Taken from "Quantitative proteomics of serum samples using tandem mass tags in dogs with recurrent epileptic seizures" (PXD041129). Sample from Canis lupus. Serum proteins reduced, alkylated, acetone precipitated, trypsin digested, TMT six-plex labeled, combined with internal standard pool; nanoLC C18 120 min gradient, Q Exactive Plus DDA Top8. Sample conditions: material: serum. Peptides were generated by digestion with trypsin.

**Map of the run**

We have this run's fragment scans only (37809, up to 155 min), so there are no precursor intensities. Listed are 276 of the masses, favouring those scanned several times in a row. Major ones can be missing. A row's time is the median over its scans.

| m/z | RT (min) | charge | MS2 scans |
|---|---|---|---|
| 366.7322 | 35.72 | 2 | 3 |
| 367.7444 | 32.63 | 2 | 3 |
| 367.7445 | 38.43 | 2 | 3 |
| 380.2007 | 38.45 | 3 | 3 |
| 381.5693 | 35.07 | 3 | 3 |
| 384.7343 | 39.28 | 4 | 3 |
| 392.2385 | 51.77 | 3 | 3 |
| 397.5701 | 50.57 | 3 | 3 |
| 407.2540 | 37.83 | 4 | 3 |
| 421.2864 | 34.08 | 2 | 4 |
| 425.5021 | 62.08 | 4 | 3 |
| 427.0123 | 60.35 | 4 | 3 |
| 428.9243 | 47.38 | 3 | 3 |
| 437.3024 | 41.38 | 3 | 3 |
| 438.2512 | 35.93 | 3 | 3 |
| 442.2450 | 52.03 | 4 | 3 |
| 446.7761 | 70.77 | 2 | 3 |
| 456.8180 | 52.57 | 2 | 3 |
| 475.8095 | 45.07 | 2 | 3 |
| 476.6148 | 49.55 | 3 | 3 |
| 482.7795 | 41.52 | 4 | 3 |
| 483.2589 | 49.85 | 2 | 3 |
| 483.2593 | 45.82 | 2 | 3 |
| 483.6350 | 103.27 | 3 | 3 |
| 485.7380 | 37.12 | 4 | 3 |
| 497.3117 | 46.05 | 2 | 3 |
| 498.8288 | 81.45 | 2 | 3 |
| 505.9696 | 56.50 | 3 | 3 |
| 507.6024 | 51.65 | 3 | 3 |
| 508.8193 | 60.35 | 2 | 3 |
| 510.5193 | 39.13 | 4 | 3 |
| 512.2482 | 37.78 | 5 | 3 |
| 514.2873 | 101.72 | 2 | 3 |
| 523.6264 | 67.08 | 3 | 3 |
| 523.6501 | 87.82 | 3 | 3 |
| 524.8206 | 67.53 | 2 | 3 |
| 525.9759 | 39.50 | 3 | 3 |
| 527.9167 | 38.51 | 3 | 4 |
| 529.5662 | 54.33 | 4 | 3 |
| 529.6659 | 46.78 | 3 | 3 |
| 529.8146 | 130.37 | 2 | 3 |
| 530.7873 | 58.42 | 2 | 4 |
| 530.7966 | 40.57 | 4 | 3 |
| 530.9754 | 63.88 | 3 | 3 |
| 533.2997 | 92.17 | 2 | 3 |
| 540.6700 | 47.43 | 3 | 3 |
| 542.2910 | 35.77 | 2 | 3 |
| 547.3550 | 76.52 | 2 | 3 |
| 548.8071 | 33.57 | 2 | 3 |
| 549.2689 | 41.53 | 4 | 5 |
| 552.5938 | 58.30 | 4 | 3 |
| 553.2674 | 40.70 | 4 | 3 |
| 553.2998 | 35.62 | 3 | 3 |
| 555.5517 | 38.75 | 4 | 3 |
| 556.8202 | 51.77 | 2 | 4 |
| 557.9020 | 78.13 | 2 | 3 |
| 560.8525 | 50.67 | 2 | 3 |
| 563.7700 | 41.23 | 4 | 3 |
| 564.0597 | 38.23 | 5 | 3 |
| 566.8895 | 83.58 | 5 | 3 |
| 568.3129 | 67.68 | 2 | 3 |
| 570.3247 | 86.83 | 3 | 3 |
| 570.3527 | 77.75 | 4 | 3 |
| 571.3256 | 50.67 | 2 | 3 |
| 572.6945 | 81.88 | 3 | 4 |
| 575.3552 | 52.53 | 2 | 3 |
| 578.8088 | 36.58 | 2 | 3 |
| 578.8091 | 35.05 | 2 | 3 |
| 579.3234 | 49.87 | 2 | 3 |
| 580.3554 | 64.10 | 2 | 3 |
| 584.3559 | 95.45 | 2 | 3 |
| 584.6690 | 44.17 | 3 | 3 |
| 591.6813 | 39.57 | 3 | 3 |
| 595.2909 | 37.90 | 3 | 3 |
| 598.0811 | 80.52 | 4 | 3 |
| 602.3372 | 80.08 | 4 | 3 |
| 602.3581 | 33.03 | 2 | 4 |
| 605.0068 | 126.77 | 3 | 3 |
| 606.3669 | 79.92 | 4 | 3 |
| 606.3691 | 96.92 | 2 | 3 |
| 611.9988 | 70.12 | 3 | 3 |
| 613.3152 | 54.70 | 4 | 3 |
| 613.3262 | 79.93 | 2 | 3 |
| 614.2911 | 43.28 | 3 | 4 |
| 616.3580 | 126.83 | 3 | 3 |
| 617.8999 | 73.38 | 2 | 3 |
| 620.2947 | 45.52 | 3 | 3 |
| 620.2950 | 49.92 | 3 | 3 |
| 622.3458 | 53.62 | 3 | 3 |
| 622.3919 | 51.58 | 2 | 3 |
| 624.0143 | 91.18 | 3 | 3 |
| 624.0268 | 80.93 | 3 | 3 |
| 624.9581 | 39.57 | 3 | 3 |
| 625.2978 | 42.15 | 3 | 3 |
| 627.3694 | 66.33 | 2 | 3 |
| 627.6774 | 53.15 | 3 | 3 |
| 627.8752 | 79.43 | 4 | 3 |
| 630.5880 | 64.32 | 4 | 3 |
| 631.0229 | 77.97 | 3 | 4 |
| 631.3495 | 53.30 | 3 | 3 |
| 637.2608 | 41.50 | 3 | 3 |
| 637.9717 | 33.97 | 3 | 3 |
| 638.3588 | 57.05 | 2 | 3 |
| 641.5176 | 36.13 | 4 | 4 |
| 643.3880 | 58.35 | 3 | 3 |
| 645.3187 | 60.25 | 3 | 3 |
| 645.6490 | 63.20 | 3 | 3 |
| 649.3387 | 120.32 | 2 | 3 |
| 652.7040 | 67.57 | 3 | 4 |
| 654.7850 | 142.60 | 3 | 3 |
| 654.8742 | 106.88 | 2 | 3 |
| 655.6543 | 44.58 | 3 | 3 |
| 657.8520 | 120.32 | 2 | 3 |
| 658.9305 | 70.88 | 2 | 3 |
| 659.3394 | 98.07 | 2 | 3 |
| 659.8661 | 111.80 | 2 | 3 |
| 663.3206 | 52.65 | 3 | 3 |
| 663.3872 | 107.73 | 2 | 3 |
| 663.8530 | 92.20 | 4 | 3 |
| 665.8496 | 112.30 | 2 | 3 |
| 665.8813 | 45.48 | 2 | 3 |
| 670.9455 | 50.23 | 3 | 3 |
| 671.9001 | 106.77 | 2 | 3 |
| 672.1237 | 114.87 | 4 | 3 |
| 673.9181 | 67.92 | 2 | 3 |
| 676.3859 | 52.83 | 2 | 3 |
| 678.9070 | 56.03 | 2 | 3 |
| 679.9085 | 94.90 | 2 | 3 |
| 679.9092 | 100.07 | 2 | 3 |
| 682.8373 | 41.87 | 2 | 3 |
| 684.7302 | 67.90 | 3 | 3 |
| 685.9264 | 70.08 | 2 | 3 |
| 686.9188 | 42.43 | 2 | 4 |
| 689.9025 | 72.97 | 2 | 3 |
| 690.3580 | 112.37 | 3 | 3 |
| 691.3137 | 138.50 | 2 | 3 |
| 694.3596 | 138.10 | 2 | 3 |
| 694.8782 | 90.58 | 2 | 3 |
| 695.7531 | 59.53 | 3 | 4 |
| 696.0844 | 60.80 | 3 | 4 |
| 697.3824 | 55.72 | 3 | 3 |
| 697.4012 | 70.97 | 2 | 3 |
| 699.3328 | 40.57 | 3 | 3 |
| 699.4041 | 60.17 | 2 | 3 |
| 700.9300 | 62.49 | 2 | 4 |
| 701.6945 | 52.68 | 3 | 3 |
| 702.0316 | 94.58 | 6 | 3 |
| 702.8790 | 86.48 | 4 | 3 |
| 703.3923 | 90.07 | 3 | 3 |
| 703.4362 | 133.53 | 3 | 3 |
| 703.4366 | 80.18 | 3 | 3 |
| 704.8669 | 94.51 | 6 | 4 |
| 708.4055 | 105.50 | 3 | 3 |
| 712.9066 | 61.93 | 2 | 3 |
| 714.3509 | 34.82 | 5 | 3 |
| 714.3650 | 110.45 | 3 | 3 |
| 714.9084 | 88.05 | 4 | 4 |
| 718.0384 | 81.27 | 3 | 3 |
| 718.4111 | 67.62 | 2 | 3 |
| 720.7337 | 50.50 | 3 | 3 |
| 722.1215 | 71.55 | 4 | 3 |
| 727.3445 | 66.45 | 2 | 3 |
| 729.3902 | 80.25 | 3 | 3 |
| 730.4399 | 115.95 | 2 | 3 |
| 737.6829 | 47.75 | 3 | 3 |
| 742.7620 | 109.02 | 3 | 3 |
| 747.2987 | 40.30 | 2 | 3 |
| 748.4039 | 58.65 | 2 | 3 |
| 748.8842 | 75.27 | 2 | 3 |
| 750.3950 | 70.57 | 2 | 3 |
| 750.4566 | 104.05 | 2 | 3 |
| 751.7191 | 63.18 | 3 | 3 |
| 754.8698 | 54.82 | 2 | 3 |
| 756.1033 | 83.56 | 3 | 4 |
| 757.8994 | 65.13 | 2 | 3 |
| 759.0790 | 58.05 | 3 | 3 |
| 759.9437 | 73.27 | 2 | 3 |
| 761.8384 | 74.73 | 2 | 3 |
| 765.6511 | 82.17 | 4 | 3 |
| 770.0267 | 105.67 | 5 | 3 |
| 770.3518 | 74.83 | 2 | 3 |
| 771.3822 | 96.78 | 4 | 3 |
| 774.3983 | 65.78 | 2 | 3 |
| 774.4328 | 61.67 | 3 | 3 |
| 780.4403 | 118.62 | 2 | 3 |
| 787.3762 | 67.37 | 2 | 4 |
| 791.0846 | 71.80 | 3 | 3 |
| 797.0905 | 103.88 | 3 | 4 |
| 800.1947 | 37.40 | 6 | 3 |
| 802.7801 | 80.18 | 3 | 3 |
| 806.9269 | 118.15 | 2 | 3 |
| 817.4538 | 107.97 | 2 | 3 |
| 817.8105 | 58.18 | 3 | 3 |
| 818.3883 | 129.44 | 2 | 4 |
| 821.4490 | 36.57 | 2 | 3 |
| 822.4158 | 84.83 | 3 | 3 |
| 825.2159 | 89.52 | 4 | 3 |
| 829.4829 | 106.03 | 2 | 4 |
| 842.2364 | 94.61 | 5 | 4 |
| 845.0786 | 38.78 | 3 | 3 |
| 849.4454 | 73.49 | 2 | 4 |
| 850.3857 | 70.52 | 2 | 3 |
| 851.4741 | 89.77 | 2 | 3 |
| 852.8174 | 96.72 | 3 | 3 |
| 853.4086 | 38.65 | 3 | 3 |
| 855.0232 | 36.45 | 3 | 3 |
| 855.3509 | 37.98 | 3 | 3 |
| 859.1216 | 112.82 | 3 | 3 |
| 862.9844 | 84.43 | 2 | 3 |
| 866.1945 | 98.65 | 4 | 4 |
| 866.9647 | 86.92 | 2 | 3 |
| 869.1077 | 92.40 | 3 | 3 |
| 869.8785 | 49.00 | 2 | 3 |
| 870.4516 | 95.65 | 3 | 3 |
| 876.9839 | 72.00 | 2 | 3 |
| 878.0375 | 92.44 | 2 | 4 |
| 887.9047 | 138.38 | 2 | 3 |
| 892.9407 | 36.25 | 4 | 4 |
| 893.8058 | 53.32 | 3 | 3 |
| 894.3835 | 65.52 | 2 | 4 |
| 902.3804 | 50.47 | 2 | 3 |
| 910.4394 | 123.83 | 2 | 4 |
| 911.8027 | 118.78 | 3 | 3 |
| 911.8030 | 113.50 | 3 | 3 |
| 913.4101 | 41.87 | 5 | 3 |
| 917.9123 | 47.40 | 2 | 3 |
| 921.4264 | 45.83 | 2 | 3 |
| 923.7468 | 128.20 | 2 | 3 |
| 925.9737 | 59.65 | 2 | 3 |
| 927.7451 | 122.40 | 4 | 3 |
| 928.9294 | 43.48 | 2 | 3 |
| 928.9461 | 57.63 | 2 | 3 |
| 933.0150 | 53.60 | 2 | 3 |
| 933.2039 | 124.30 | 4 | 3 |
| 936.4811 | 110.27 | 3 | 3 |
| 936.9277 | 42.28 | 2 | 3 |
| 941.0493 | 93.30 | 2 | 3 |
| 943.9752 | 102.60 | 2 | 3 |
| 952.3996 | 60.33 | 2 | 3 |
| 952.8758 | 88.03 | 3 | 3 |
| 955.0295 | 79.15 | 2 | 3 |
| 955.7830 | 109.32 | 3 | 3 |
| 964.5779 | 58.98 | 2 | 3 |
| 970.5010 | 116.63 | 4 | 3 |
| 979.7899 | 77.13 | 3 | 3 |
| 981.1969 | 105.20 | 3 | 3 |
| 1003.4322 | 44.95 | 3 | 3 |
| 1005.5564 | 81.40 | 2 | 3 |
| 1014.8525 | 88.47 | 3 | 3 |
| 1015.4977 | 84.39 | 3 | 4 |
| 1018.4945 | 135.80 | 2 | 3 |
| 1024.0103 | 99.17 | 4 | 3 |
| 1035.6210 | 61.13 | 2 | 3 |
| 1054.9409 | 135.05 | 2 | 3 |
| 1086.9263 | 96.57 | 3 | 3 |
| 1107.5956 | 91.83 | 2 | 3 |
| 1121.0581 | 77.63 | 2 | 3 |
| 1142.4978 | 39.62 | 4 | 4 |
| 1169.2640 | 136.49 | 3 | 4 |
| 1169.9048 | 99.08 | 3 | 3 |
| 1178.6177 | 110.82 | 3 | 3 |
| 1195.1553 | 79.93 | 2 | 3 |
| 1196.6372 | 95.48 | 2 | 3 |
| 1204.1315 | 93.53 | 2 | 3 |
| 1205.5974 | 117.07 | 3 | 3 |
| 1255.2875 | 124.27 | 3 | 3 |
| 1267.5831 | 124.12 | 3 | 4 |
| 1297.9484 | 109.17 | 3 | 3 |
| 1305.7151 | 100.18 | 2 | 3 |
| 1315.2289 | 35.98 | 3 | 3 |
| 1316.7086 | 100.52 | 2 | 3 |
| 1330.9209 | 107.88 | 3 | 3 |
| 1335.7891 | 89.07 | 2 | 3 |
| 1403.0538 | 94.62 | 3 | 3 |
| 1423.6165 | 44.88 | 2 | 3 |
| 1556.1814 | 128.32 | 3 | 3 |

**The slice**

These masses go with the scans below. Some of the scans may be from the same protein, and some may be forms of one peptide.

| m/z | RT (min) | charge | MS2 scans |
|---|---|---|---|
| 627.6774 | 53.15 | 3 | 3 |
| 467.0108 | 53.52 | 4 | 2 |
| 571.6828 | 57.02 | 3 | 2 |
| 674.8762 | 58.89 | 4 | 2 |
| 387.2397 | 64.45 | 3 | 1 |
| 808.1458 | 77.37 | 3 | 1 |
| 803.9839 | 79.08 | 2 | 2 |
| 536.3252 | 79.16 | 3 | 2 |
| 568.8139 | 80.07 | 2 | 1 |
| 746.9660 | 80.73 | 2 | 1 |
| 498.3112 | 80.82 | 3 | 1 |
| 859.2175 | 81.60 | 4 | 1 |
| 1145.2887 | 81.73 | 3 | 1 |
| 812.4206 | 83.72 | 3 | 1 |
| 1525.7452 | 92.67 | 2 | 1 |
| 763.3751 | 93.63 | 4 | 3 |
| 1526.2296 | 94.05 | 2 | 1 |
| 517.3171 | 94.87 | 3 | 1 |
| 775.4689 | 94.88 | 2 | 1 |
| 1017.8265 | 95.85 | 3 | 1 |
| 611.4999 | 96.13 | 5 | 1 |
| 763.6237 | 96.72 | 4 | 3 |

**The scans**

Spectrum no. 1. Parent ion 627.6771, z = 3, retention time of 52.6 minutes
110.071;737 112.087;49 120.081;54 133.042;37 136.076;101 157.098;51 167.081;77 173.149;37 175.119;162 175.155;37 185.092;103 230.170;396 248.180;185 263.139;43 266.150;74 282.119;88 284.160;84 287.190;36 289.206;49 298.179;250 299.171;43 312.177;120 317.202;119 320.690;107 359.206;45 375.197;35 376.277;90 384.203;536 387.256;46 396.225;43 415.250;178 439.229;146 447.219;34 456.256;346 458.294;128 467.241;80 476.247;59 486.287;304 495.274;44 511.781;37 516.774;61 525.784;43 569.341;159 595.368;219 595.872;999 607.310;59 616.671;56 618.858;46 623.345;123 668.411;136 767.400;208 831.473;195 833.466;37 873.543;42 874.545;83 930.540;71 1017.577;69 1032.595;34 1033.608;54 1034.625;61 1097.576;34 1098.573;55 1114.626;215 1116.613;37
Peptide: not identified

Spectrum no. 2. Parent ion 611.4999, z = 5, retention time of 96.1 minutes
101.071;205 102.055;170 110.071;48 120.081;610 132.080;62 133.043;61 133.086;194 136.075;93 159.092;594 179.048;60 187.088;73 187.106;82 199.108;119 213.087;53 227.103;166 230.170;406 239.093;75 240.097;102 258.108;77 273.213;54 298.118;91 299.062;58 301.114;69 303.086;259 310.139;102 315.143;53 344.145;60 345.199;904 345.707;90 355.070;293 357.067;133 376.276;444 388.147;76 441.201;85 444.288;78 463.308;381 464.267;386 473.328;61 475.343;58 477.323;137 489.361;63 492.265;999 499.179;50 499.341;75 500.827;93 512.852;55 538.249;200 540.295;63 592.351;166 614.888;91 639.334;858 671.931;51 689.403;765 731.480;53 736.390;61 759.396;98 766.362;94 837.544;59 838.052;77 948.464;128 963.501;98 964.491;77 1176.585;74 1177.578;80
Peptide: (+229.16)-DFFPPDIDVEWQSN(+0.98)GQQEPESK(+229.16) selected as M+2
Estimated probability: 75%
From: Ig-like domain-containing protein (A0A8I3NT93), if the peptide is right
Peak labels: 492.265 -> b2+, 345.199 -> b1+, 639.334 -> b3+, 689.403 -> y4+, 120.081 -> immonium F, 159.092 -> immonium W, 376.276 -> y1+, 230.170 -> whole tag, 464.267 -> a2+, 463.308 -> y2+, 101.071 -> immonium Q, 538.249 -> internal PPDID, 102.055 -> immonium E, 227.103 -> internal EP, 592.351 -> y3+, 948.464 -> b6+, 199.108 -> internal EP-CO, 240.097 -> internal QE-H2O, 310.139 -> internal PPD, 441.201 -> internal PDID, 258.108 -> internal QE, 388.147 -> internal QSN(+0.98)G, 1176.585 -> b8+, 301.114 -> internal N(+0.98)GQ, 736.390 -> b4+, 344.145 -> internal DID, 213.087 -> internal PD, 315.143 -> internal WQ

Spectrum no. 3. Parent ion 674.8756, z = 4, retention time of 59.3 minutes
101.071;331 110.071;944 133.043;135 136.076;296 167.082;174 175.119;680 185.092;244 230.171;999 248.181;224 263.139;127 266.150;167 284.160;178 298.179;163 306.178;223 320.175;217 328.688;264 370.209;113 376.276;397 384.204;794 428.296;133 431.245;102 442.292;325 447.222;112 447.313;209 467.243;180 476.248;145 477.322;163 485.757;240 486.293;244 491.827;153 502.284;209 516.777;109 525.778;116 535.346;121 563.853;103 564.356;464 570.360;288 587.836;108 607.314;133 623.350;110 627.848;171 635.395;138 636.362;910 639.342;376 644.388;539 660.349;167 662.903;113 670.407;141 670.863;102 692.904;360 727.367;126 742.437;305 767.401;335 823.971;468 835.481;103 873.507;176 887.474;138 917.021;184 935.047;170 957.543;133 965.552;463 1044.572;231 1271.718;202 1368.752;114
Peptide: no reliable match

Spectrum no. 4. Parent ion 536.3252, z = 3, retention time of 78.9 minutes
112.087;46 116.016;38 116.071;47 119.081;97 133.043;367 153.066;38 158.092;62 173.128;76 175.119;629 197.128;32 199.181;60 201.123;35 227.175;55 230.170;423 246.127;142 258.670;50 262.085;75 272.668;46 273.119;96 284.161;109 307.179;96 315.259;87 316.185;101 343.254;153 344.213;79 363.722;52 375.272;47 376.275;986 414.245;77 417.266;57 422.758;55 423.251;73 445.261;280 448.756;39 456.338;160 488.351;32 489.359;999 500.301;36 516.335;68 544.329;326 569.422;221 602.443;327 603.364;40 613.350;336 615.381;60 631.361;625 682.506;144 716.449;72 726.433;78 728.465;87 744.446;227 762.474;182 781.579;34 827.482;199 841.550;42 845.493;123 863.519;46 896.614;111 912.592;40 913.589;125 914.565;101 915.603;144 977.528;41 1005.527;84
Peptide: (+229.16)-NTVSLTC(+57.02)LIK(+229.16)
Estimated probability: 99%
From: Ig-like domain-containing protein (A0A8I3NT93)
Peak labels: 489.359 -> y2+, 376.275 -> y1+, 631.361 -> b4+, 230.170 -> whole tag, 133.043 -> immonium C(cam), 613.350 -> b4-H2O+, 602.443 -> y3+, 544.329 -> b3+, 445.261 -> b2+, 744.446 -> b5+, 827.482 -> b6-H2O+, 762.474 -> y4+, 845.493 -> b6+, 1005.527 -> b7+, 344.213 -> b1+, 726.433 -> b5-H2O+, 173.128 -> internal TV-CO, 262.085 -> internal TC(+57.02), 716.449 -> a5+, 516.335 -> a3+, 199.181 -> internal LI-CO, 417.266 -> a2+, 227.175 -> internal LI, 863.519 -> y5+, 977.528 -> a7+, 603.364 -> a4+, 201.123 -> internal TV

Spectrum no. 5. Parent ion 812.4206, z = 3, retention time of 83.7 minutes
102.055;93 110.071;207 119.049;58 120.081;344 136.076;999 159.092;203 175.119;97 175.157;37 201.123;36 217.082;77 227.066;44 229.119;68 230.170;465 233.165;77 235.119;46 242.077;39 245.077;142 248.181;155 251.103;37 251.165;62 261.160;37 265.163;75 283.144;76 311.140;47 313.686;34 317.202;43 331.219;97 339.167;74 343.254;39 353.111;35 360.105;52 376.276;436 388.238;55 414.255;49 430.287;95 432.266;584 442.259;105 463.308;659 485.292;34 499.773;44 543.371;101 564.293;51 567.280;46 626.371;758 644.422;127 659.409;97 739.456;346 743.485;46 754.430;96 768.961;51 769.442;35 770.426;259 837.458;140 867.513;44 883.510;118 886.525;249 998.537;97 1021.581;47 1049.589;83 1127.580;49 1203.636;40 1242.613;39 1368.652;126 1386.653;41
Peptide: (+229.16)-TTPP(+15.99)QLDEDGSYFLYSK(+229.16)
Estimated probability: 55%
Other contenders: (+229.16)-TTP(+15.99)PQLDEDGSYFLYSK(+229.16) (15%)
From: Ig-like domain-containing protein (A0A8I3NT93), if the peptide is right
Peak labels for the leading candidate: 136.076 -> immonium Y, 626.371 -> y3+, 463.308 -> y2+, 432.266 -> b2+, 230.170 -> whole tag, 376.276 -> y1+, 739.456 -> y4+, 120.081 -> immonium F, 770.426 -> b5+, 886.525 -> y5+, 245.077 -> internal DE, 1368.652 -> b11-H2O+, 883.510 -> b6+, 998.537 -> b7+, 331.219 -> b1+, 102.055 -> immonium E, 1049.589 -> y6+, 233.165 -> internal FL-CO, 217.082 -> internal DE-CO, 283.144 -> internal YF-CO, 339.167 -> internal PP(+15.99)Q, 229.119 -> internal LD, 360.105 -> internal DED, 1127.580 -> b8+, 414.255 -> b2-H2O+, 311.140 -> internal YF, 567.280 -> internal PP(+15.99)QLD, 227.066 -> internal DE-H2O, 1386.653 -> b11+, 1242.613 -> b9+, 251.103 -> internal SY, 261.160 -> internal FL, 201.123 -> internal LD-CO, 313.686 -> y3++

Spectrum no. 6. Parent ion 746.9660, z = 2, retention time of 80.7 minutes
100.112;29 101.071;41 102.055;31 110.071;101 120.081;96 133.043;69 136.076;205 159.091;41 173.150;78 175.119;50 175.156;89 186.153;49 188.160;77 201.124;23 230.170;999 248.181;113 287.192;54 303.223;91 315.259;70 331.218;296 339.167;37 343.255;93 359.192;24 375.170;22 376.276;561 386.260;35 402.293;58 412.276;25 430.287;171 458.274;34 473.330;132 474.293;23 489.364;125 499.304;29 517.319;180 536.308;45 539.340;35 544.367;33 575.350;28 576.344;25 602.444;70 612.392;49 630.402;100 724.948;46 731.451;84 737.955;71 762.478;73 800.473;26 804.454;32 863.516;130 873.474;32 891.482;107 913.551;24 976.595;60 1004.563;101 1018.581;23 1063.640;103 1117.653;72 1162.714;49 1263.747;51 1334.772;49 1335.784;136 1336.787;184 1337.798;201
Peptide: (+229.16)-TVSLTC(+57.02)LIK(+229.16)
Estimated probability: 50%
Other contenders: (+229.16)-TVSITC(+57.02)LIK(+229.16) (50%)
From: Ig-like domain-containing protein (A0A8I3NT93)
Peak labels for the leading candidate: 230.170 -> whole tag, 376.276 -> y1+, 331.218 -> b1+, 517.319 -> b3+, 430.287 -> b2+, 863.516 -> y5+, 489.364 -> y2+, 891.482 -> b6+, 1063.640 -> y7+, 1004.563 -> b7+, 630.402 -> b4+, 303.223 -> a1+, 731.451 -> b5+, 762.478 -> y4+, 1117.653 -> b8+, 737.955 -> p-H2O++, 602.444 -> y3+, 133.043 -> immonium C(cam), 402.293 -> a2+, 612.392 -> b4-H2O+, 1162.714 -> y8+, 873.474 -> b6-H2O+, 499.304 -> b3-H2O+, 412.276 -> b2-H2O+, 201.124 -> internal SL, 375.170 -> internal LTC(+57.02)

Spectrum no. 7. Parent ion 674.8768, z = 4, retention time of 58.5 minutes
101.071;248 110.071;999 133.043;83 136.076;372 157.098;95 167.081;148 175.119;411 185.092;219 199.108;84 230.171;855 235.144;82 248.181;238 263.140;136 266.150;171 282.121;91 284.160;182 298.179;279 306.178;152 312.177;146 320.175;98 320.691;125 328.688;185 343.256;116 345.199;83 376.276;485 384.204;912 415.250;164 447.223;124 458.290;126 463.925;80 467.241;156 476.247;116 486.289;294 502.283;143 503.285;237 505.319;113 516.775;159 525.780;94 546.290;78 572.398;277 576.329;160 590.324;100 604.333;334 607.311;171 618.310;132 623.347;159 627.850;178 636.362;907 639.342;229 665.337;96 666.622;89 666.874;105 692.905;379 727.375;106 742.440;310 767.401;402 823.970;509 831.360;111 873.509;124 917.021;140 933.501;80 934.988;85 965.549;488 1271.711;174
Peptide: (+229.16)-GQAH(+15.99)QPSVYVLPPSREELSK(+229.16)
Estimated probability: 70%
From: Ig-like domain-containing protein (A0A8I3NT93), if the peptide is right
Peak labels: 110.071 -> immonium H, 384.204 -> b5++, 636.362 -> y9++, 230.171 -> whole tag, 823.970 -> y12++, 965.549 -> y15++, 376.276 -> y1+, 767.401 -> b5+, 692.905 -> y10++, 136.076 -> immonium Y, 742.440 -> y11++, 486.289 -> b3+, 101.071 -> immonium Q, 639.342 -> b4+, 185.092 -> internal PS, 284.160 -> internal PSV, 627.850 -> y9-NH3++, 1271.711 -> y9+, 266.150 -> internal PSV-H2O, 607.311 -> b9++, 415.250 -> b2+, 516.775 -> b8-H2O++, 467.241 -> b7-H2O++, 167.081 -> internal PS-H2O, 917.021 -> y14++, 263.140 -> internal VY, 458.290 -> a3+, 447.223 -> internal PSVY, 873.509 -> y13++, 476.247 -> b7++, 320.175 -> b4++, 157.098 -> internal PS-CO, 525.780 -> b8++, 282.121 -> internal H(+15.99)Q, 235.144 -> internal VY-CO, 546.290 -> internal PSVYV

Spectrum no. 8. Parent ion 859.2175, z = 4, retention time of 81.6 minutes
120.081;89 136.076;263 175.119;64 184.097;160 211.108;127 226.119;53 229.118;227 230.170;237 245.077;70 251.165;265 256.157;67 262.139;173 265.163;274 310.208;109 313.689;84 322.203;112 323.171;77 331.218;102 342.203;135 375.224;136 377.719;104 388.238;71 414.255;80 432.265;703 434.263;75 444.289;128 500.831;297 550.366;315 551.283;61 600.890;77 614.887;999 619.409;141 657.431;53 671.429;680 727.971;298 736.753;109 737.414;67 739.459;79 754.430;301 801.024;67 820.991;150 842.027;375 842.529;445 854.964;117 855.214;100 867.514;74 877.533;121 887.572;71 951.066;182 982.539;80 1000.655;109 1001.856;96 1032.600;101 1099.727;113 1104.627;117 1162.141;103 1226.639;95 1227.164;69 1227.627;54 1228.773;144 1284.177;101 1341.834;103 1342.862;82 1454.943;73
Peptide: (+229.16)-TTPPQLDEDGSYFLYSK(+229.16)LSVDK(+229.16)SR
Estimated probability: 99%
From: Ig-like domain-containing protein (A0A8I3NT93)
Peak labels: 432.265 -> b2+, 754.430 -> b5+, 136.076 -> immonium Y, 230.170 -> whole tag, 951.066 -> y12++, 820.991 -> y10++, 619.409 -> y3+, 877.533 -> y11++, 854.964 -> p-NH3++++, 1104.627 -> y15++, 310.208 -> y3++, 736.753 -> y15+++, 1162.141 -> y16++, 331.218 -> b1+, 1284.177 -> y18++, 1032.600 -> y13++, 855.214 -> p-NH3++++ M+1, 120.081 -> immonium F, 414.255 -> b2-H2O+, 982.539 -> b7+, 739.459 -> y9++, 323.171 -> internal PPQ, 867.514 -> b6+, 175.119 -> y1+, 551.283 -> internal PPQLD

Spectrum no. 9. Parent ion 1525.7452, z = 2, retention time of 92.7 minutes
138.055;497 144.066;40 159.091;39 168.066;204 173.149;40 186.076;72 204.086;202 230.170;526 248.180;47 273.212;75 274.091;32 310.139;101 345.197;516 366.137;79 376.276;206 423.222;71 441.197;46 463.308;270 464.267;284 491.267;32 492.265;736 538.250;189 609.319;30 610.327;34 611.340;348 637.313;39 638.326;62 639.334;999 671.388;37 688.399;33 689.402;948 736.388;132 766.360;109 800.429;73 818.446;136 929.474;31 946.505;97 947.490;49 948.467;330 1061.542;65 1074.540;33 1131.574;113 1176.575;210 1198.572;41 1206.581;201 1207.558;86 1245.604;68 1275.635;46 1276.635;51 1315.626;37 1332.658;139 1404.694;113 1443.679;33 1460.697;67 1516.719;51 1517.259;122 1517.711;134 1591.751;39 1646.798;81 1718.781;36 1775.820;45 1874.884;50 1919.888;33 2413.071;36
Peptide: (+229.16)-DFFPPDIDVEWQSNGQQEPESK(+229.16)
Estimated probability: 99%
From: Ig-like domain-containing protein (A0A8I3NT93)
Peak labels: 639.334 -> b3+, 689.402 -> y4+, 492.265 -> b2+, 230.170 -> whole tag, 345.197 -> b1+, 611.340 -> a3+, 948.467 -> b6+, 464.267 -> a2+, 463.308 -> y2+, 1176.575 -> b8+, 376.276 -> y1+, 1206.581 -> y19++, 538.250 -> internal PPDID, 1332.658 -> y10+, 818.446 -> y5+, 736.388 -> b4+, 1404.694 -> b10+, 1131.574 -> y8+, 310.139 -> internal PPD, 946.505 -> y6+, 1646.798 -> y12+, 800.429 -> y5-H2O+, 423.222 -> internal PPDI, 1061.542 -> b7+, 1276.635 -> b9+ M+1, 1275.635 -> b9+, 441.197 -> internal PDID, 1775.820 -> y13+, 159.091 -> immonium W, 1315.626 -> y10-NH3+, 671.388 -> y4-H2O+, 1443.679 -> y11-NH3+, 1919.888 -> b14+, 929.474 -> y6-NH3+

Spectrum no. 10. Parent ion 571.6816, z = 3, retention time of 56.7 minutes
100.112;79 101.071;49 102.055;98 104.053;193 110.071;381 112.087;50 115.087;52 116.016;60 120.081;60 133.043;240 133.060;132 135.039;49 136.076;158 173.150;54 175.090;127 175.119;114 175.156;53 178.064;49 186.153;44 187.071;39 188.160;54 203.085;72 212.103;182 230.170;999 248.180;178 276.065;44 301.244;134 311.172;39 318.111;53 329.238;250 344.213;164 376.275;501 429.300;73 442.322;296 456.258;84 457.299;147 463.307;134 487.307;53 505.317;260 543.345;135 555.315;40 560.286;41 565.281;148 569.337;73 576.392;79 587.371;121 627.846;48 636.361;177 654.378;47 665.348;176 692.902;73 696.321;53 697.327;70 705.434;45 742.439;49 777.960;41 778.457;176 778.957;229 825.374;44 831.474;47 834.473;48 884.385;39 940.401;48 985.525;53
Peptide: (+229.16)-VLPPSREELSK(+229.16)
Estimated probability: 99%
From: Ig-like domain-containing protein (A0A8I3NT93)
Peak labels: 230.170 -> whole tag, 376.275 -> y1+, 442.322 -> b2+, 329.238 -> b1+, 636.361 -> y9++, 344.213 -> y4-H2O++, 301.244 -> a1+, 463.307 -> y2+, 102.055 -> immonium E, 576.392 -> y3+, 692.902 -> y10++, 112.087 -> immonium R-NH3, 834.473 -> y5+, 627.846 -> y9-NH3++, 705.434 -> y4+

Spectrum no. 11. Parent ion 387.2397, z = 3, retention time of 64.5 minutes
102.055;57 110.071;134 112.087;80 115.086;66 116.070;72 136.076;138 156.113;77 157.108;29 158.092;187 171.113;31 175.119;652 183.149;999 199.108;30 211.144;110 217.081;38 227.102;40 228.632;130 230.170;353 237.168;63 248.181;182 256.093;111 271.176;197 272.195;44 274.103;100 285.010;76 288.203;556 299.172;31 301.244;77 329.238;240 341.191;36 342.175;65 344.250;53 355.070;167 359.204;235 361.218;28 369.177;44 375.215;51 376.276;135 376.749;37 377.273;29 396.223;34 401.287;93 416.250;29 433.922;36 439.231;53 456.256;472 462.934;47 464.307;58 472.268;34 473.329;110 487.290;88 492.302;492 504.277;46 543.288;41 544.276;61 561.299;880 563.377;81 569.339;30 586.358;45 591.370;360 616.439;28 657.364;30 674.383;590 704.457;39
Peptide: (+229.16)-VYVLPPSR
Estimated probability: 99%
From: Ig-like domain-containing protein (A0A8I3NT93)
Peak labels: 175.119 -> y1+, 492.302 -> b2+, 456.256 -> y4+, 591.370 -> b3+, 230.170 -> whole tag, 329.238 -> b1+, 359.204 -> y3+, 158.092 -> y1-NH3+, 136.076 -> immonium Y, 228.632 -> y4++, 563.377 -> a3+, 112.087 -> immonium R-NH3, 301.244 -> a1+, 342.175 -> y3-NH3+, 464.307 -> a2+, 439.231 -> y4-NH3+, 704.457 -> b4+, 341.191 -> y3-H2O+, 569.339 -> y5+, 157.108 -> y1-H2O+

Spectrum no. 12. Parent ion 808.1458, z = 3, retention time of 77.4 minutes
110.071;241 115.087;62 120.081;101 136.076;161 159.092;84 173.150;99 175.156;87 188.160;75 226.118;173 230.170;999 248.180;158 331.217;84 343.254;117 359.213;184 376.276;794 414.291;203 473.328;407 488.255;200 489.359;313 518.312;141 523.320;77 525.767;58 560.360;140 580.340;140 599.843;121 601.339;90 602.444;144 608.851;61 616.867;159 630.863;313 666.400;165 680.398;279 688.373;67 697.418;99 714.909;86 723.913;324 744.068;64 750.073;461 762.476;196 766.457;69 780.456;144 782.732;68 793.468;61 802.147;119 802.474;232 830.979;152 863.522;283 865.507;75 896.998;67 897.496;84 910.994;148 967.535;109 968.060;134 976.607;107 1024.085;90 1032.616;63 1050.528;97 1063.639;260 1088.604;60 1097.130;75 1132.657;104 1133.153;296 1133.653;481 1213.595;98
Compared with scan 4, this peptide measures about 815.46 Da heavier. Recurring here: that scan's y1+, y2+, y3+, y4+ and y5+.
Peptide: (+229.16)-EELSK(+229.16)NTVSLTC(+57.02)LIK(+229.16)
Estimated probability: 99%
From: Ig-like domain-containing protein (A0A8I3NT93)
Peak labels: 230.170 -> whole tag, 376.276 -> y1+, 723.913 -> b9++, 489.359 -> y2+, 630.863 -> b7++, 863.522 -> y5+, 680.398 -> b8++, 1063.639 -> y7+, 802.474 -> p-NH3+++, 488.255 -> b2+, 762.476 -> y4+, 359.213 -> b1+, 830.979 -> b11++, 910.994 -> b12++, 602.444 -> y3+, 780.456 -> b10++, 580.340 -> b6++, 802.147 -> p-H2O+++, 967.535 -> b13++, 976.607 -> y6+, 1024.085 -> b14++, 601.339 -> b3+, 714.909 -> b9-H2O++, 331.217 -> a1+, 523.320 -> b5++, 688.373 -> b4+, 1032.616 -> y14++

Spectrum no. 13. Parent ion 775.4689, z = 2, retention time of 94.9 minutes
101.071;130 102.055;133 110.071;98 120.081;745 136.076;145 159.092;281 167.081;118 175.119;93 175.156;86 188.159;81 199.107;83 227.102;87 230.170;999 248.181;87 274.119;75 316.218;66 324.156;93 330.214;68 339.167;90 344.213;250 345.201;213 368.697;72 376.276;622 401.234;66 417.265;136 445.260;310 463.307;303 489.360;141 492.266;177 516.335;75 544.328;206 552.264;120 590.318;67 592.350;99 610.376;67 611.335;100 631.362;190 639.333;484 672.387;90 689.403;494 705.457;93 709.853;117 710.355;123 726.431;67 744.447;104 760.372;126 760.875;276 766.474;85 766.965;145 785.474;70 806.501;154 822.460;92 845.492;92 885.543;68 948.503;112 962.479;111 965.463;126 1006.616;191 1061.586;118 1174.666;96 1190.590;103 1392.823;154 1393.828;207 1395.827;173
Against scan 4, this peptide measures about 57.03 Da lighter. Shared peaks include that scan's b1+, b2+, b3+, b4+, b5+, b6+, y1+ and y2+. Moved by the same mass: scan 4's b7+ to 948.503, y4+ to 705.457, y5+ to 806.501.
Peptide: (+229.16)-NTVSLTCLIK(+229.16)
Estimated probability: 99%
From: Ig-like domain-containing protein (A0A8I3NT93)
Peak labels: 230.170 -> whole tag, 376.276 -> y1+, 445.260 -> b2+, 344.213 -> b1+, 544.328 -> b3+, 1006.616 -> y7+, 631.362 -> b4+, 806.501 -> y5+, 766.965 -> p-NH3++, 489.360 -> y2+, 417.265 -> a2+, 1061.586 -> b8+, 948.503 -> b7+, 744.447 -> b5+, 1174.666 -> b9+, 705.457 -> y4+, 845.492 -> b6+, 766.474 -> p-H2O++, 516.335 -> a3+, 726.431 -> b5-H2O+, 316.218 -> a1+

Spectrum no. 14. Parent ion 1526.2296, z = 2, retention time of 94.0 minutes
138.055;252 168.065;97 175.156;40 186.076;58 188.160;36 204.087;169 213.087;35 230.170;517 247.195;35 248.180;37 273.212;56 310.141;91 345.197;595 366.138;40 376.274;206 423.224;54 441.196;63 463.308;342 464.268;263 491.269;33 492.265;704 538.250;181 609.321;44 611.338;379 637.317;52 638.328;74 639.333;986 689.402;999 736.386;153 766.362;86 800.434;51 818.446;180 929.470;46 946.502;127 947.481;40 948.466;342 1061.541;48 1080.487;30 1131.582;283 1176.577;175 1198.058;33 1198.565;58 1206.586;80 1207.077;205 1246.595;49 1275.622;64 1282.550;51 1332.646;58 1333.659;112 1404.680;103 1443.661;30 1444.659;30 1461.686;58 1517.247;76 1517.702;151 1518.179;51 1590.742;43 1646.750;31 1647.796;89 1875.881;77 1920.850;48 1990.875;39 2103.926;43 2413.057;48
Relative to scan 9, the neutral mass is about 0.97 Da heavier. Shared peaks include that scan's b8+, b10+, y1+, y2+, y4+, y5+, y6+ and y8+. Moved by the same mass, divided by the ion's charge: that scan's y12+ to 1647.796, y19++ to 1207.077.
Peptide: (+229.16)-DFFPPDIDVEWQSN(+0.98)GQQEPESK(+229.16)
Estimated probability: 99%
From: Ig-like domain-containing protein (A0A8I3NT93)
Peak labels: 689.402 -> y4+, 639.333 -> b3+, 492.265 -> b2+, 345.197 -> b1+, 230.170 -> whole tag, 611.338 -> a3+, 463.308 -> y2+, 948.466 -> b6+, 1131.582 -> y8+, 464.268 -> a2+, 376.274 -> y1+, 1207.077 -> y19++, 538.250 -> internal PPDID, 818.446 -> y5+, 1176.577 -> b8+, 736.386 -> b4+, 1517.702 -> p-NH3++, 946.502 -> y6+, 1333.659 -> y10+, 1404.680 -> b10+, 310.141 -> internal PPD, 1647.796 -> y12+, 1875.881 -> y14+, 1517.247 -> p-H2O++, 441.196 -> internal PDID, 1461.686 -> y11+, 1198.565 -> y19-NH3++, 423.224 -> internal PPDI, 637.317 -> internal PPDIDV, 800.434 -> y5-H2O+, 1246.595 -> y9+, 1061.541 -> b7+, 929.470 -> y6-NH3+, 1590.742 -> b11+, 213.087 -> internal PD, 1198.058 -> y19-H2O++, 1444.659 -> y11-NH3+

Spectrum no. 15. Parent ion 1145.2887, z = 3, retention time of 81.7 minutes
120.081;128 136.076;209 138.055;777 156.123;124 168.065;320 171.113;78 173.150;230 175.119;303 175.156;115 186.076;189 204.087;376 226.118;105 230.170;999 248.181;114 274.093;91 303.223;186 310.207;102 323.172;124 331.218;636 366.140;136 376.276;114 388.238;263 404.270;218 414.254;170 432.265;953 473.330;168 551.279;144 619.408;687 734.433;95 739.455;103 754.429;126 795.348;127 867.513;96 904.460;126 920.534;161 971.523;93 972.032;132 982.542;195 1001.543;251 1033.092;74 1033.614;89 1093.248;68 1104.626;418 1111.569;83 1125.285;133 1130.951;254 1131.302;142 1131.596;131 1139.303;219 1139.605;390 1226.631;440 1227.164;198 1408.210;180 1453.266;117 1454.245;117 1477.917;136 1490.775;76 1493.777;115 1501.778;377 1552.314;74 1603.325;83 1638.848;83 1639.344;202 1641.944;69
Same neutral mass as scan 8, at another charge and at about the same time. Shared peaks include scan 8's b5+, b6+, b7+, y1+, y3+, y3++, y9++ and y15++.
Peptide: (+229.16)-TTPPQLDEDGSYFLYSK(+229.16)LSVDK(+229.16)SR
Estimated probability: 99%
From: Ig-like domain-containing protein (A0A8I3NT93)
Peak labels: 230.170 -> whole tag, 432.265 -> b2+, 619.408 -> y3+, 331.218 -> b1+, 1104.626 -> y15++, 1139.605 -> p-NH3+++, 1501.778 -> y22++, 175.119 -> y1+, 404.270 -> a2+, 136.076 -> immonium Y, 982.542 -> b7+, 303.223 -> a1+, 1408.210 -> b21++, 414.254 -> b2-H2O+, 920.534 -> y6+, 551.279 -> internal PPQLD, 1477.917 -> y9+, 120.081 -> immonium F, 754.429 -> b5+, 323.172 -> internal PPQ, 1453.266 -> y21++, 226.118 -> internal PQ, 739.455 -> y9++, 310.207 -> y3++, 867.513 -> b6+, 734.433 -> y4+, 1033.614 -> y7+, 1111.569 -> b8+, 1552.314 -> y23++

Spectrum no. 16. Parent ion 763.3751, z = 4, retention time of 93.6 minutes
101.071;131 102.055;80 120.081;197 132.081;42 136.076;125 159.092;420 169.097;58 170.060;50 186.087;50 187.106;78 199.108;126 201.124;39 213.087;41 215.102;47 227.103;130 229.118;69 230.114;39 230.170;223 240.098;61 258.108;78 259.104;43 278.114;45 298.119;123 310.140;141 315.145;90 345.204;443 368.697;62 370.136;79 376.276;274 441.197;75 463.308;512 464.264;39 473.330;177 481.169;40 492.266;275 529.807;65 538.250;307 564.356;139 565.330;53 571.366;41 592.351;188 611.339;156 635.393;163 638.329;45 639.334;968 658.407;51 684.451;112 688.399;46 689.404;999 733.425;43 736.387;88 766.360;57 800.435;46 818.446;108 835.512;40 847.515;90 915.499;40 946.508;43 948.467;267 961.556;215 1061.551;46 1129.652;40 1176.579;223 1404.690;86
Same neutral mass as scan 9, at another charge. Shared peaks include scan 9's b7+, b8+, b10+, y1+, y2+, y4+, y5+ and y6+.
Peptide: (+229.16)-DFFPPDIDVEWQSNGQQEPESK(+229.16)
Estimated probability: 99%
From: Ig-like domain-containing protein (A0A8I3NT93)
Peak labels: 689.404 -> y4+, 639.334 -> b3+, 463.308 -> y2+, 345.204 -> y4++, 159.092 -> immonium W, 538.250 -> internal PPDID, 492.266 -> b2+, 376.276 -> y1+, 948.467 -> b6+, 230.170 -> whole tag, 1176.579 -> b8+, 120.081 -> immonium F, 592.351 -> y3+, 611.339 -> a3+, 310.140 -> internal PPD, 101.071 -> immonium Q, 227.103 -> internal EP, 199.108 -> internal EP-CO, 818.446 -> y5+, 315.145 -> internal WQ, 736.387 -> b4+, 1404.690 -> b10+, 102.055 -> immonium E, 187.106 -> internal DV-CO, 258.108 -> internal QE, 441.197 -> internal PDID, 229.118 -> internal DI, 240.098 -> internal QE-H2O, 186.087 -> internal GQ, 215.102 -> internal DV, 1061.551 -> b7+, 800.435 -> y5-H2O+, 259.104 -> internal SNG, 946.508 -> y6+, 213.087 -> internal PD, 230.114 -> internal QE-CO, 201.124 -> internal DI-CO

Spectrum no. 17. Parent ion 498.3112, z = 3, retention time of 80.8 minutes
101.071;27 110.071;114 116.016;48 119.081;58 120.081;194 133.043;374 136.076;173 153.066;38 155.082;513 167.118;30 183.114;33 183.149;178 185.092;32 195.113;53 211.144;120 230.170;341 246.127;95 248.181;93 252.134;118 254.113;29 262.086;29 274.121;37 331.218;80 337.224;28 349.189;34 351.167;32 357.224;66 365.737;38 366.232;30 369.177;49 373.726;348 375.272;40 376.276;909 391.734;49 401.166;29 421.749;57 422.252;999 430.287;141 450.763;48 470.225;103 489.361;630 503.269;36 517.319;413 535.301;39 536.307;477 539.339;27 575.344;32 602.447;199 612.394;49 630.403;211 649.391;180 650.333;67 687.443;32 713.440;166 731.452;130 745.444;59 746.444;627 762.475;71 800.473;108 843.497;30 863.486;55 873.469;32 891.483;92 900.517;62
Peptide: (+229.16)-TVSLTC(+57.02)LIK(+229.16)
Estimated probability: 50%
Other contenders: (+229.16)-TVSITC(+57.02)LIK(+229.16) (50%)
From: Ig-like domain-containing protein (A0A8I3NT93)
Peak labels for the leading candidate: 376.276 -> y1+, 489.361 -> y2+, 517.319 -> b3+, 133.043 -> immonium C(cam), 230.170 -> whole tag, 630.403 -> b4+, 602.447 -> y3+, 713.440 -> b5-H2O+, 430.287 -> b2+, 731.452 -> b5+, 891.483 -> b6+, 331.218 -> b1+, 762.475 -> y4+, 745.444 -> y4-NH3+, 863.486 -> a6+, 612.394 -> b4-H2O+, 873.469 -> b6-H2O+

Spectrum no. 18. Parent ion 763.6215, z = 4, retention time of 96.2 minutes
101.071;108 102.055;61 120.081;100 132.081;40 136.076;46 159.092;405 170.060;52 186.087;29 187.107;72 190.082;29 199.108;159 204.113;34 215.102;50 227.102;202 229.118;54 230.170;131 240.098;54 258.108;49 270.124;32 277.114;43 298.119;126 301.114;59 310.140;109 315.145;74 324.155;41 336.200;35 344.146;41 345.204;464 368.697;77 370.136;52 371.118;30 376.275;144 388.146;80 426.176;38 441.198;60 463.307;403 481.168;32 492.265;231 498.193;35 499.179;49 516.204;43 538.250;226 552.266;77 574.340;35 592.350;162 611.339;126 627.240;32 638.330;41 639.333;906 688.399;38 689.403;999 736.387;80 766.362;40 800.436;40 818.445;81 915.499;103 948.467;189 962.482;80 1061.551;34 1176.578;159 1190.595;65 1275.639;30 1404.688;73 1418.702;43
Same neutral mass as scan 14, in a different charge state, but 2 min later. Shared peaks include scan 14's b6+, b7+, b8+, b10+, y1+, y2+, y4+ and y5+.
Peptide: (+229.16)-DFFPPDIDVEWQSN(+0.98)GQQEPESK(+229.16)
Estimated probability: 90%
From: Ig-like domain-containing protein (A0A8I3NT93)
Peak labels: 689.403 -> y4+, 639.333 -> b3+, 345.204 -> y4++, 159.092 -> immonium W, 463.307 -> y2+, 492.265 -> b2+, 538.250 -> internal PPDID, 227.102 -> internal EP, 948.467 -> b6+, 592.350 -> y3+, 199.108 -> internal EP-CO, 1176.578 -> b8+, 376.275 -> y1+, 230.170 -> whole tag, 611.339 -> a3+, 310.140 -> internal PPD, 101.071 -> immonium Q, 120.081 -> immonium F, 818.445 -> y5+, 388.146 -> internal QSN(+0.98)G, 736.387 -> b4+, 315.145 -> internal WQ, 1404.688 -> b10+, 187.107 -> internal DV-CO, 102.055 -> immonium E, 441.198 -> internal PDID, 301.114 -> internal N(+0.98)GQ, 229.118 -> internal DI, 240.098 -> internal QE-H2O, 215.102 -> internal DV, 258.108 -> internal QE, 344.146 -> internal DID, 800.436 -> y5-H2O+, 574.340 -> y3-H2O+, 336.200 -> y4-H2O++, 1061.551 -> b7+, 1275.639 -> b9+, 186.087 -> internal GQ

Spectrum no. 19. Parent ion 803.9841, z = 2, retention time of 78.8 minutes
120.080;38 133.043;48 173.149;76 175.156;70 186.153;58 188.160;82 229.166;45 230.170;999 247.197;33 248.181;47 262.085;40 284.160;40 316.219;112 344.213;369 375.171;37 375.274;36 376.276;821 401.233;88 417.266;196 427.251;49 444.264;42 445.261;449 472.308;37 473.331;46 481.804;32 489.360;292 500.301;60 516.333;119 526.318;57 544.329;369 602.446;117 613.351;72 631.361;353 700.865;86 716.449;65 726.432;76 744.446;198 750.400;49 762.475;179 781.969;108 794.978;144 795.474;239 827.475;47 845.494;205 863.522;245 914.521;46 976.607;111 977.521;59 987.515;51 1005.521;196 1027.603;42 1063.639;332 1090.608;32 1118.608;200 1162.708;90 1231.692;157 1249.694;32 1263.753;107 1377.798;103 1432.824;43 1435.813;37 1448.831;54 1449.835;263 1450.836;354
The same neutral mass as scan 4, at another charge and at about the same time. The peaks in common include that scan's b5+, b6+, b7+, y1+, y2+, y3+, y4+ and y5+.
Peptide: (+229.16)-NTVSLTC(+57.02)LIK(+229.16)
Estimated probability: 99%
From: Ig-like domain-containing protein (A0A8I3NT93)
Peak labels: 230.170 -> whole tag, 376.276 -> y1+, 445.261 -> b2+, 544.329 -> b3+, 344.213 -> b1+, 631.361 -> b4+, 1063.639 -> y7+, 489.360 -> y2+, 863.522 -> y5+, 795.474 -> p-NH3++, 845.494 -> b6+, 1118.608 -> b8+, 744.446 -> b5+, 417.266 -> a2+, 1005.521 -> b7+, 762.475 -> y4+, 1231.692 -> b9+, 794.978 -> p-H2O++, 516.333 -> a3+, 602.446 -> y3+, 316.219 -> a1+, 976.607 -> y6+, 1263.753 -> y9+, 1162.708 -> y8+, 726.432 -> b5-H2O+, 613.351 -> b4-H2O+, 716.449 -> a5+, 526.318 -> b3-H2O+, 987.515 -> b7-H2O+, 427.251 -> b2-H2O+, 133.043 -> immonium C(cam), 827.475 -> b6-H2O+, 262.085 -> internal TC(+57.02), 375.171 -> internal LTC(+57.02), 1090.608 -> a8+

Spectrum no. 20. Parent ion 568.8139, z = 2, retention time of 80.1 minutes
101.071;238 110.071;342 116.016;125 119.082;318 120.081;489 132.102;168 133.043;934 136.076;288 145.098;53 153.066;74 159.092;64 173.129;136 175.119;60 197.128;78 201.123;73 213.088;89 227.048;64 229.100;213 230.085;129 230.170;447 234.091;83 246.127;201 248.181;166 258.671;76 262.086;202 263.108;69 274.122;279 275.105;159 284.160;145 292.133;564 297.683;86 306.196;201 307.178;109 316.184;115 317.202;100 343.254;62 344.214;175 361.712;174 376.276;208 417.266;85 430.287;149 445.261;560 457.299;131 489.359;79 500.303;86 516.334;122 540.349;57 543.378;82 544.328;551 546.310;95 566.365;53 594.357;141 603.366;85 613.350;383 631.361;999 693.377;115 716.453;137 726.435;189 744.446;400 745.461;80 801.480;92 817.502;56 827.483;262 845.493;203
Relative to scan 13, the neutral mass is about 413.31 Da lighter. The peaks in common include scan 13's b1+, b2+, b3+, b4+, b5+ and b6+.
Peptide: (+229.16)-NTVSLTC(+57.02)L
Estimated probability: 99%
From: Ig-like domain-containing protein (A0A8I3NT93)
Peak labels: 631.361 -> b4+, 133.043 -> immonium C(cam), 292.133 -> y2+, 445.261 -> b2+, 544.328 -> b3+, 230.170 -> whole tag, 744.446 -> b5+, 613.350 -> b4-H2O+, 274.122 -> y2-H2O+, 827.483 -> b6-H2O+, 845.493 -> b6+, 726.435 -> b5-H2O+, 344.214 -> b1+, 132.102 -> y1+, 716.453 -> a5+, 516.334 -> a3+, 417.266 -> a2+, 603.366 -> a4+, 817.502 -> a6+

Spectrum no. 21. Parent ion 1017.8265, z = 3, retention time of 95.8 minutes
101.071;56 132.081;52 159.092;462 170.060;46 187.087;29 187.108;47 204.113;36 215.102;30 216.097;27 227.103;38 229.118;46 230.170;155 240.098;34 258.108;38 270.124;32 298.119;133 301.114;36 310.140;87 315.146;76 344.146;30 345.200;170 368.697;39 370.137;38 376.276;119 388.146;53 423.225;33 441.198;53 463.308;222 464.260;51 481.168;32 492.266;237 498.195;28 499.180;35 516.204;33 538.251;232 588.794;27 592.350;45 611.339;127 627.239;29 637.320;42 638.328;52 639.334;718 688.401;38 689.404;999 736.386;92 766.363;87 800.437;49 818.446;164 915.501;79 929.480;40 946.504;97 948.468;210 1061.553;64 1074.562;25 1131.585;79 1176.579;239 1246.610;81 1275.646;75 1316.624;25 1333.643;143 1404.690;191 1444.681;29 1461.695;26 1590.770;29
Same neutral mass as scan 18, in a different charge state and at about the same time. Shared peaks include that scan's b8+, b9+, b10+, y1+, y2+, y3+, y4+ and y5+.
Peptide: (+229.16)-DFFPPDIDVEWQSN(+0.98)GQQEPESK(+229.16)
Estimated probability: 99%
From: Ig-like domain-containing protein (A0A8I3NT93)
Peak labels: 689.404 -> y4+, 639.334 -> b3+, 159.092 -> immonium W, 1176.579 -> b8+, 492.266 -> b2+, 538.251 -> internal PPDID, 463.308 -> y2+, 948.468 -> b6+, 1404.690 -> b10+, 345.200 -> b1+, 818.446 -> y5+, 230.170 -> whole tag, 1333.643 -> y10+, 611.339 -> a3+, 376.276 -> y1+, 946.504 -> y6+, 736.386 -> b4+, 310.140 -> internal PPD, 1246.610 -> y9+, 1131.585 -> y8+, 315.146 -> internal WQ, 1275.646 -> b9+, 1061.553 -> b7+, 101.071 -> immonium Q, 441.198 -> internal PDID, 388.146 -> internal QSN(+0.98)G, 800.437 -> y5-H2O+, 187.108 -> internal DV-CO, 229.118 -> internal DI, 592.350 -> y3+, 637.320 -> internal PPDIDV, 929.480 -> y6-NH3+, 258.108 -> internal QE, 227.103 -> internal EP, 301.114 -> internal N(+0.98)GQ, 240.098 -> internal QE-H2O, 423.225 -> internal PPDI, 215.102 -> internal DV, 344.146 -> internal DID, 1444.681 -> y11-NH3+, 1590.770 -> b11+, 216.097 -> internal QS, 1461.695 -> y11+, 1074.562 -> y7+, 1316.624 -> y10-NH3+

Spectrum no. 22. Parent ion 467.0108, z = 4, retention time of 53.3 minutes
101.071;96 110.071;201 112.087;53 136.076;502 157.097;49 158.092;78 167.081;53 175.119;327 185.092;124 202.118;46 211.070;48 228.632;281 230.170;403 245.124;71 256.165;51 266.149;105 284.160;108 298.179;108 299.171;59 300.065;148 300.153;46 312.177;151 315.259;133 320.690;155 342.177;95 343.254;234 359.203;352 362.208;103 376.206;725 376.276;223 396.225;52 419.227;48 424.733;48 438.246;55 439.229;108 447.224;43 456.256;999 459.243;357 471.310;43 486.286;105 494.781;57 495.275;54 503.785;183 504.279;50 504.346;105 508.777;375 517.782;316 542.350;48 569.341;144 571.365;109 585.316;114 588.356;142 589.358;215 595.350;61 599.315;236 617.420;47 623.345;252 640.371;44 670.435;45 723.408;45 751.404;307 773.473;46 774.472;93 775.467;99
Against scan 11, the neutral mass is about 705.32 Da heavier. Recurring here: scan 11's y1+, y3+, y4+, y4++ and y5+.
Peptide: (+229.16)-GQAHQPSVYVLPPSR
Estimated probability: 99%
From: Ig-like domain-containing protein (A0A8I3NT93)
Peak labels: 456.256 -> y4+, 376.206 -> b5++, 136.076 -> immonium Y, 230.170 -> whole tag, 508.777 -> b8-H2O++, 459.243 -> b7-H2O++, 359.203 -> y3+, 175.119 -> y1+, 517.782 -> b8++, 751.404 -> b5+, 228.632 -> y4++, 623.345 -> b4+, 599.315 -> b9++, 110.071 -> immonium H, 312.177 -> b4++, 569.341 -> y5+, 185.092 -> internal PS, 439.229 -> y4-NH3+, 284.160 -> internal PSV, 486.286 -> b3+, 266.149 -> internal PSV-H2O, 362.208 -> internal VYV, 101.071 -> immonium Q, 342.177 -> y3-NH3+, 158.092 -> y1-NH3+, 245.124 -> y2-NH3+, 595.350 -> a4+, 438.246 -> y4-H2O+, 167.081 -> internal PS-H2O, 112.087 -> immonium R-NH3, 157.097 -> internal PS-CO, 424.733 -> b6++, 723.408 -> a5+, 447.224 -> internal PSVY

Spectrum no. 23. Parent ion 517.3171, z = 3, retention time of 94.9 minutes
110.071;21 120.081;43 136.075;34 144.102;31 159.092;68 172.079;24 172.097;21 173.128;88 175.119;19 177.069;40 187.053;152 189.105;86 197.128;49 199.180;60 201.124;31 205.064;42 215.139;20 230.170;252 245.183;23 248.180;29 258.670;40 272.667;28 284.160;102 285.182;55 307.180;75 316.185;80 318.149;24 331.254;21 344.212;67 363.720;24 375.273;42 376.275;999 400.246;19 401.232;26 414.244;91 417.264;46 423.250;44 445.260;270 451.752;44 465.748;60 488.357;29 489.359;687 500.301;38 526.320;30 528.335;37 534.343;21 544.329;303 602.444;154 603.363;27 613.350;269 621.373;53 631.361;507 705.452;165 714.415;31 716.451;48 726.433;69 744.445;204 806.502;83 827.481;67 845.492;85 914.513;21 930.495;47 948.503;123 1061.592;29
The same neutral mass as scan 13, at another charge and at about the same time. The peaks in common include that scan's b5+, b6+, b7+, b8+, y1+, y2+, y4+ and y5+.
Peptide: (+229.16)-NTVSLTCLIK(+229.16)
Estimated probability: 99%
From: Ig-like domain-containing protein (A0A8I3NT93)
Peak labels: 376.275 -> y1+, 489.359 -> y2+, 631.361 -> b4+, 544.329 -> b3+, 445.260 -> b2+, 613.350 -> b4-H2O+, 230.170 -> whole tag, 744.445 -> b5+, 705.452 -> y4+, 602.444 -> y3+, 187.053 -> internal TC-H2O, 948.503 -> b7+, 173.128 -> internal TV-CO, 845.492 -> b6+, 806.502 -> y5+, 726.433 -> b5-H2O+, 827.481 -> b6-H2O+, 344.212 -> b1+, 197.128 -> internal LT-H2O, 716.451 -> a5+, 930.495 -> b7-H2O+, 417.264 -> a2+, 205.064 -> internal TC, 177.069 -> internal TC-CO, 201.124 -> internal TV, 526.320 -> b3-H2O+, 1061.592 -> b8+, 603.363 -> a4+, 318.149 -> internal LTC, 245.183 -> y2++, 215.139 -> internal LT

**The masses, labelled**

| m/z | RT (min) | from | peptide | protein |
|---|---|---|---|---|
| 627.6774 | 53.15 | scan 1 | not assigned | - |
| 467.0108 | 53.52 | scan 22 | (+229.16)-GQAHQPSVYVLPPSR | Ig-like domain-containing protein (A0A8I3NT93) |
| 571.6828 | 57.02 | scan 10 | (+229.16)-VLPPSREELSK(+229.16) | Ig-like domain-containing protein (A0A8I3NT93) |
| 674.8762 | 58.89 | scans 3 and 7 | (+229.16)-GQAH(+15.99)QPSVYVLPPSREELSK(+229.16) (uncertain) | Ig-like domain-containing protein (A0A8I3NT93), if the peptide is right |
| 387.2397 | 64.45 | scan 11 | (+229.16)-VYVLPPSR | Ig-like domain-containing protein (A0A8I3NT93) |
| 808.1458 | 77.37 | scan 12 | (+229.16)-EELSK(+229.16)NTVSLTC(+57.02)LIK(+229.16) | Ig-like domain-containing protein (A0A8I3NT93) |
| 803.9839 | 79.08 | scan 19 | (+229.16)-NTVSLTC(+57.02)LIK(+229.16) | Ig-like domain-containing protein (A0A8I3NT93) |
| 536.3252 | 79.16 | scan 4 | (+229.16)-NTVSLTC(+57.02)LIK(+229.16) | Ig-like domain-containing protein (A0A8I3NT93) |
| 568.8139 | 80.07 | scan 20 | (+229.16)-NTVSLTC(+57.02)L | Ig-like domain-containing protein (A0A8I3NT93) |
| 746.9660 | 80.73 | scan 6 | (+229.16)-TVSLTC(+57.02)LIK(+229.16) (I or L uncertain) | Ig-like domain-containing protein (A0A8I3NT93) |
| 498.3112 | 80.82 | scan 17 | (+229.16)-TVSLTC(+57.02)LIK(+229.16) (I or L uncertain) | Ig-like domain-containing protein (A0A8I3NT93) |
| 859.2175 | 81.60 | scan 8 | (+229.16)-TTPPQLDEDGSYFLYSK(+229.16)LSVDK(+229.16)SR | Ig-like domain-containing protein (A0A8I3NT93) |
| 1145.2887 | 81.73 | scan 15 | (+229.16)-TTPPQLDEDGSYFLYSK(+229.16)LSVDK(+229.16)SR | Ig-like domain-containing protein (A0A8I3NT93) |
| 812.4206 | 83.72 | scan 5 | (+229.16)-TTPP(+15.99)QLDEDGSYFLYSK(+229.16) (uncertain) | Ig-like domain-containing protein (A0A8I3NT93), if the peptide is right |
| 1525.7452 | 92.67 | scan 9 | (+229.16)-DFFPPDIDVEWQSNGQQEPESK(+229.16) | Ig-like domain-containing protein (A0A8I3NT93) |
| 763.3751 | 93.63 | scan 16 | (+229.16)-DFFPPDIDVEWQSNGQQEPESK(+229.16) | Ig-like domain-containing protein (A0A8I3NT93) |
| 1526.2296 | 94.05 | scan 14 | (+229.16)-DFFPPDIDVEWQSN(+0.98)GQQEPESK(+229.16) | Ig-like domain-containing protein (A0A8I3NT93) |
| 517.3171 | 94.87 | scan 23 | (+229.16)-NTVSLTCLIK(+229.16) | Ig-like domain-containing protein (A0A8I3NT93) |
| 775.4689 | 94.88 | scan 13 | (+229.16)-NTVSLTCLIK(+229.16) | Ig-like domain-containing protein (A0A8I3NT93) |
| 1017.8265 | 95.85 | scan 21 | (+229.16)-DFFPPDIDVEWQSN(+0.98)GQQEPESK(+229.16) | Ig-like domain-containing protein (A0A8I3NT93) |
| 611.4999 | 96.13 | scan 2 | (+229.16)-DFFPPDIDVEWQSN(+0.98)GQQEPESK(+229.16) selected as M+2 (uncertain) | Ig-like domain-containing protein (A0A8I3NT93), if the peptide is right |
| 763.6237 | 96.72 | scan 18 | (+229.16)-DFFPPDIDVEWQSN(+0.98)GQQEPESK(+229.16) | Ig-like domain-containing protein (A0A8I3NT93) |

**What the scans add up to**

- Scans 4, 6, 8, 9, 10, 11, 12, 13, 14, 15, 16, 17, 18, 19, 20, 21, 22 and 23: 9 peptides of Ig-like domain-containing protein (A0A8I3NT93). These scans cover residues 358-409 and 412-435 of its 466 residues. Scans 2, 5 and 7 may belong here too.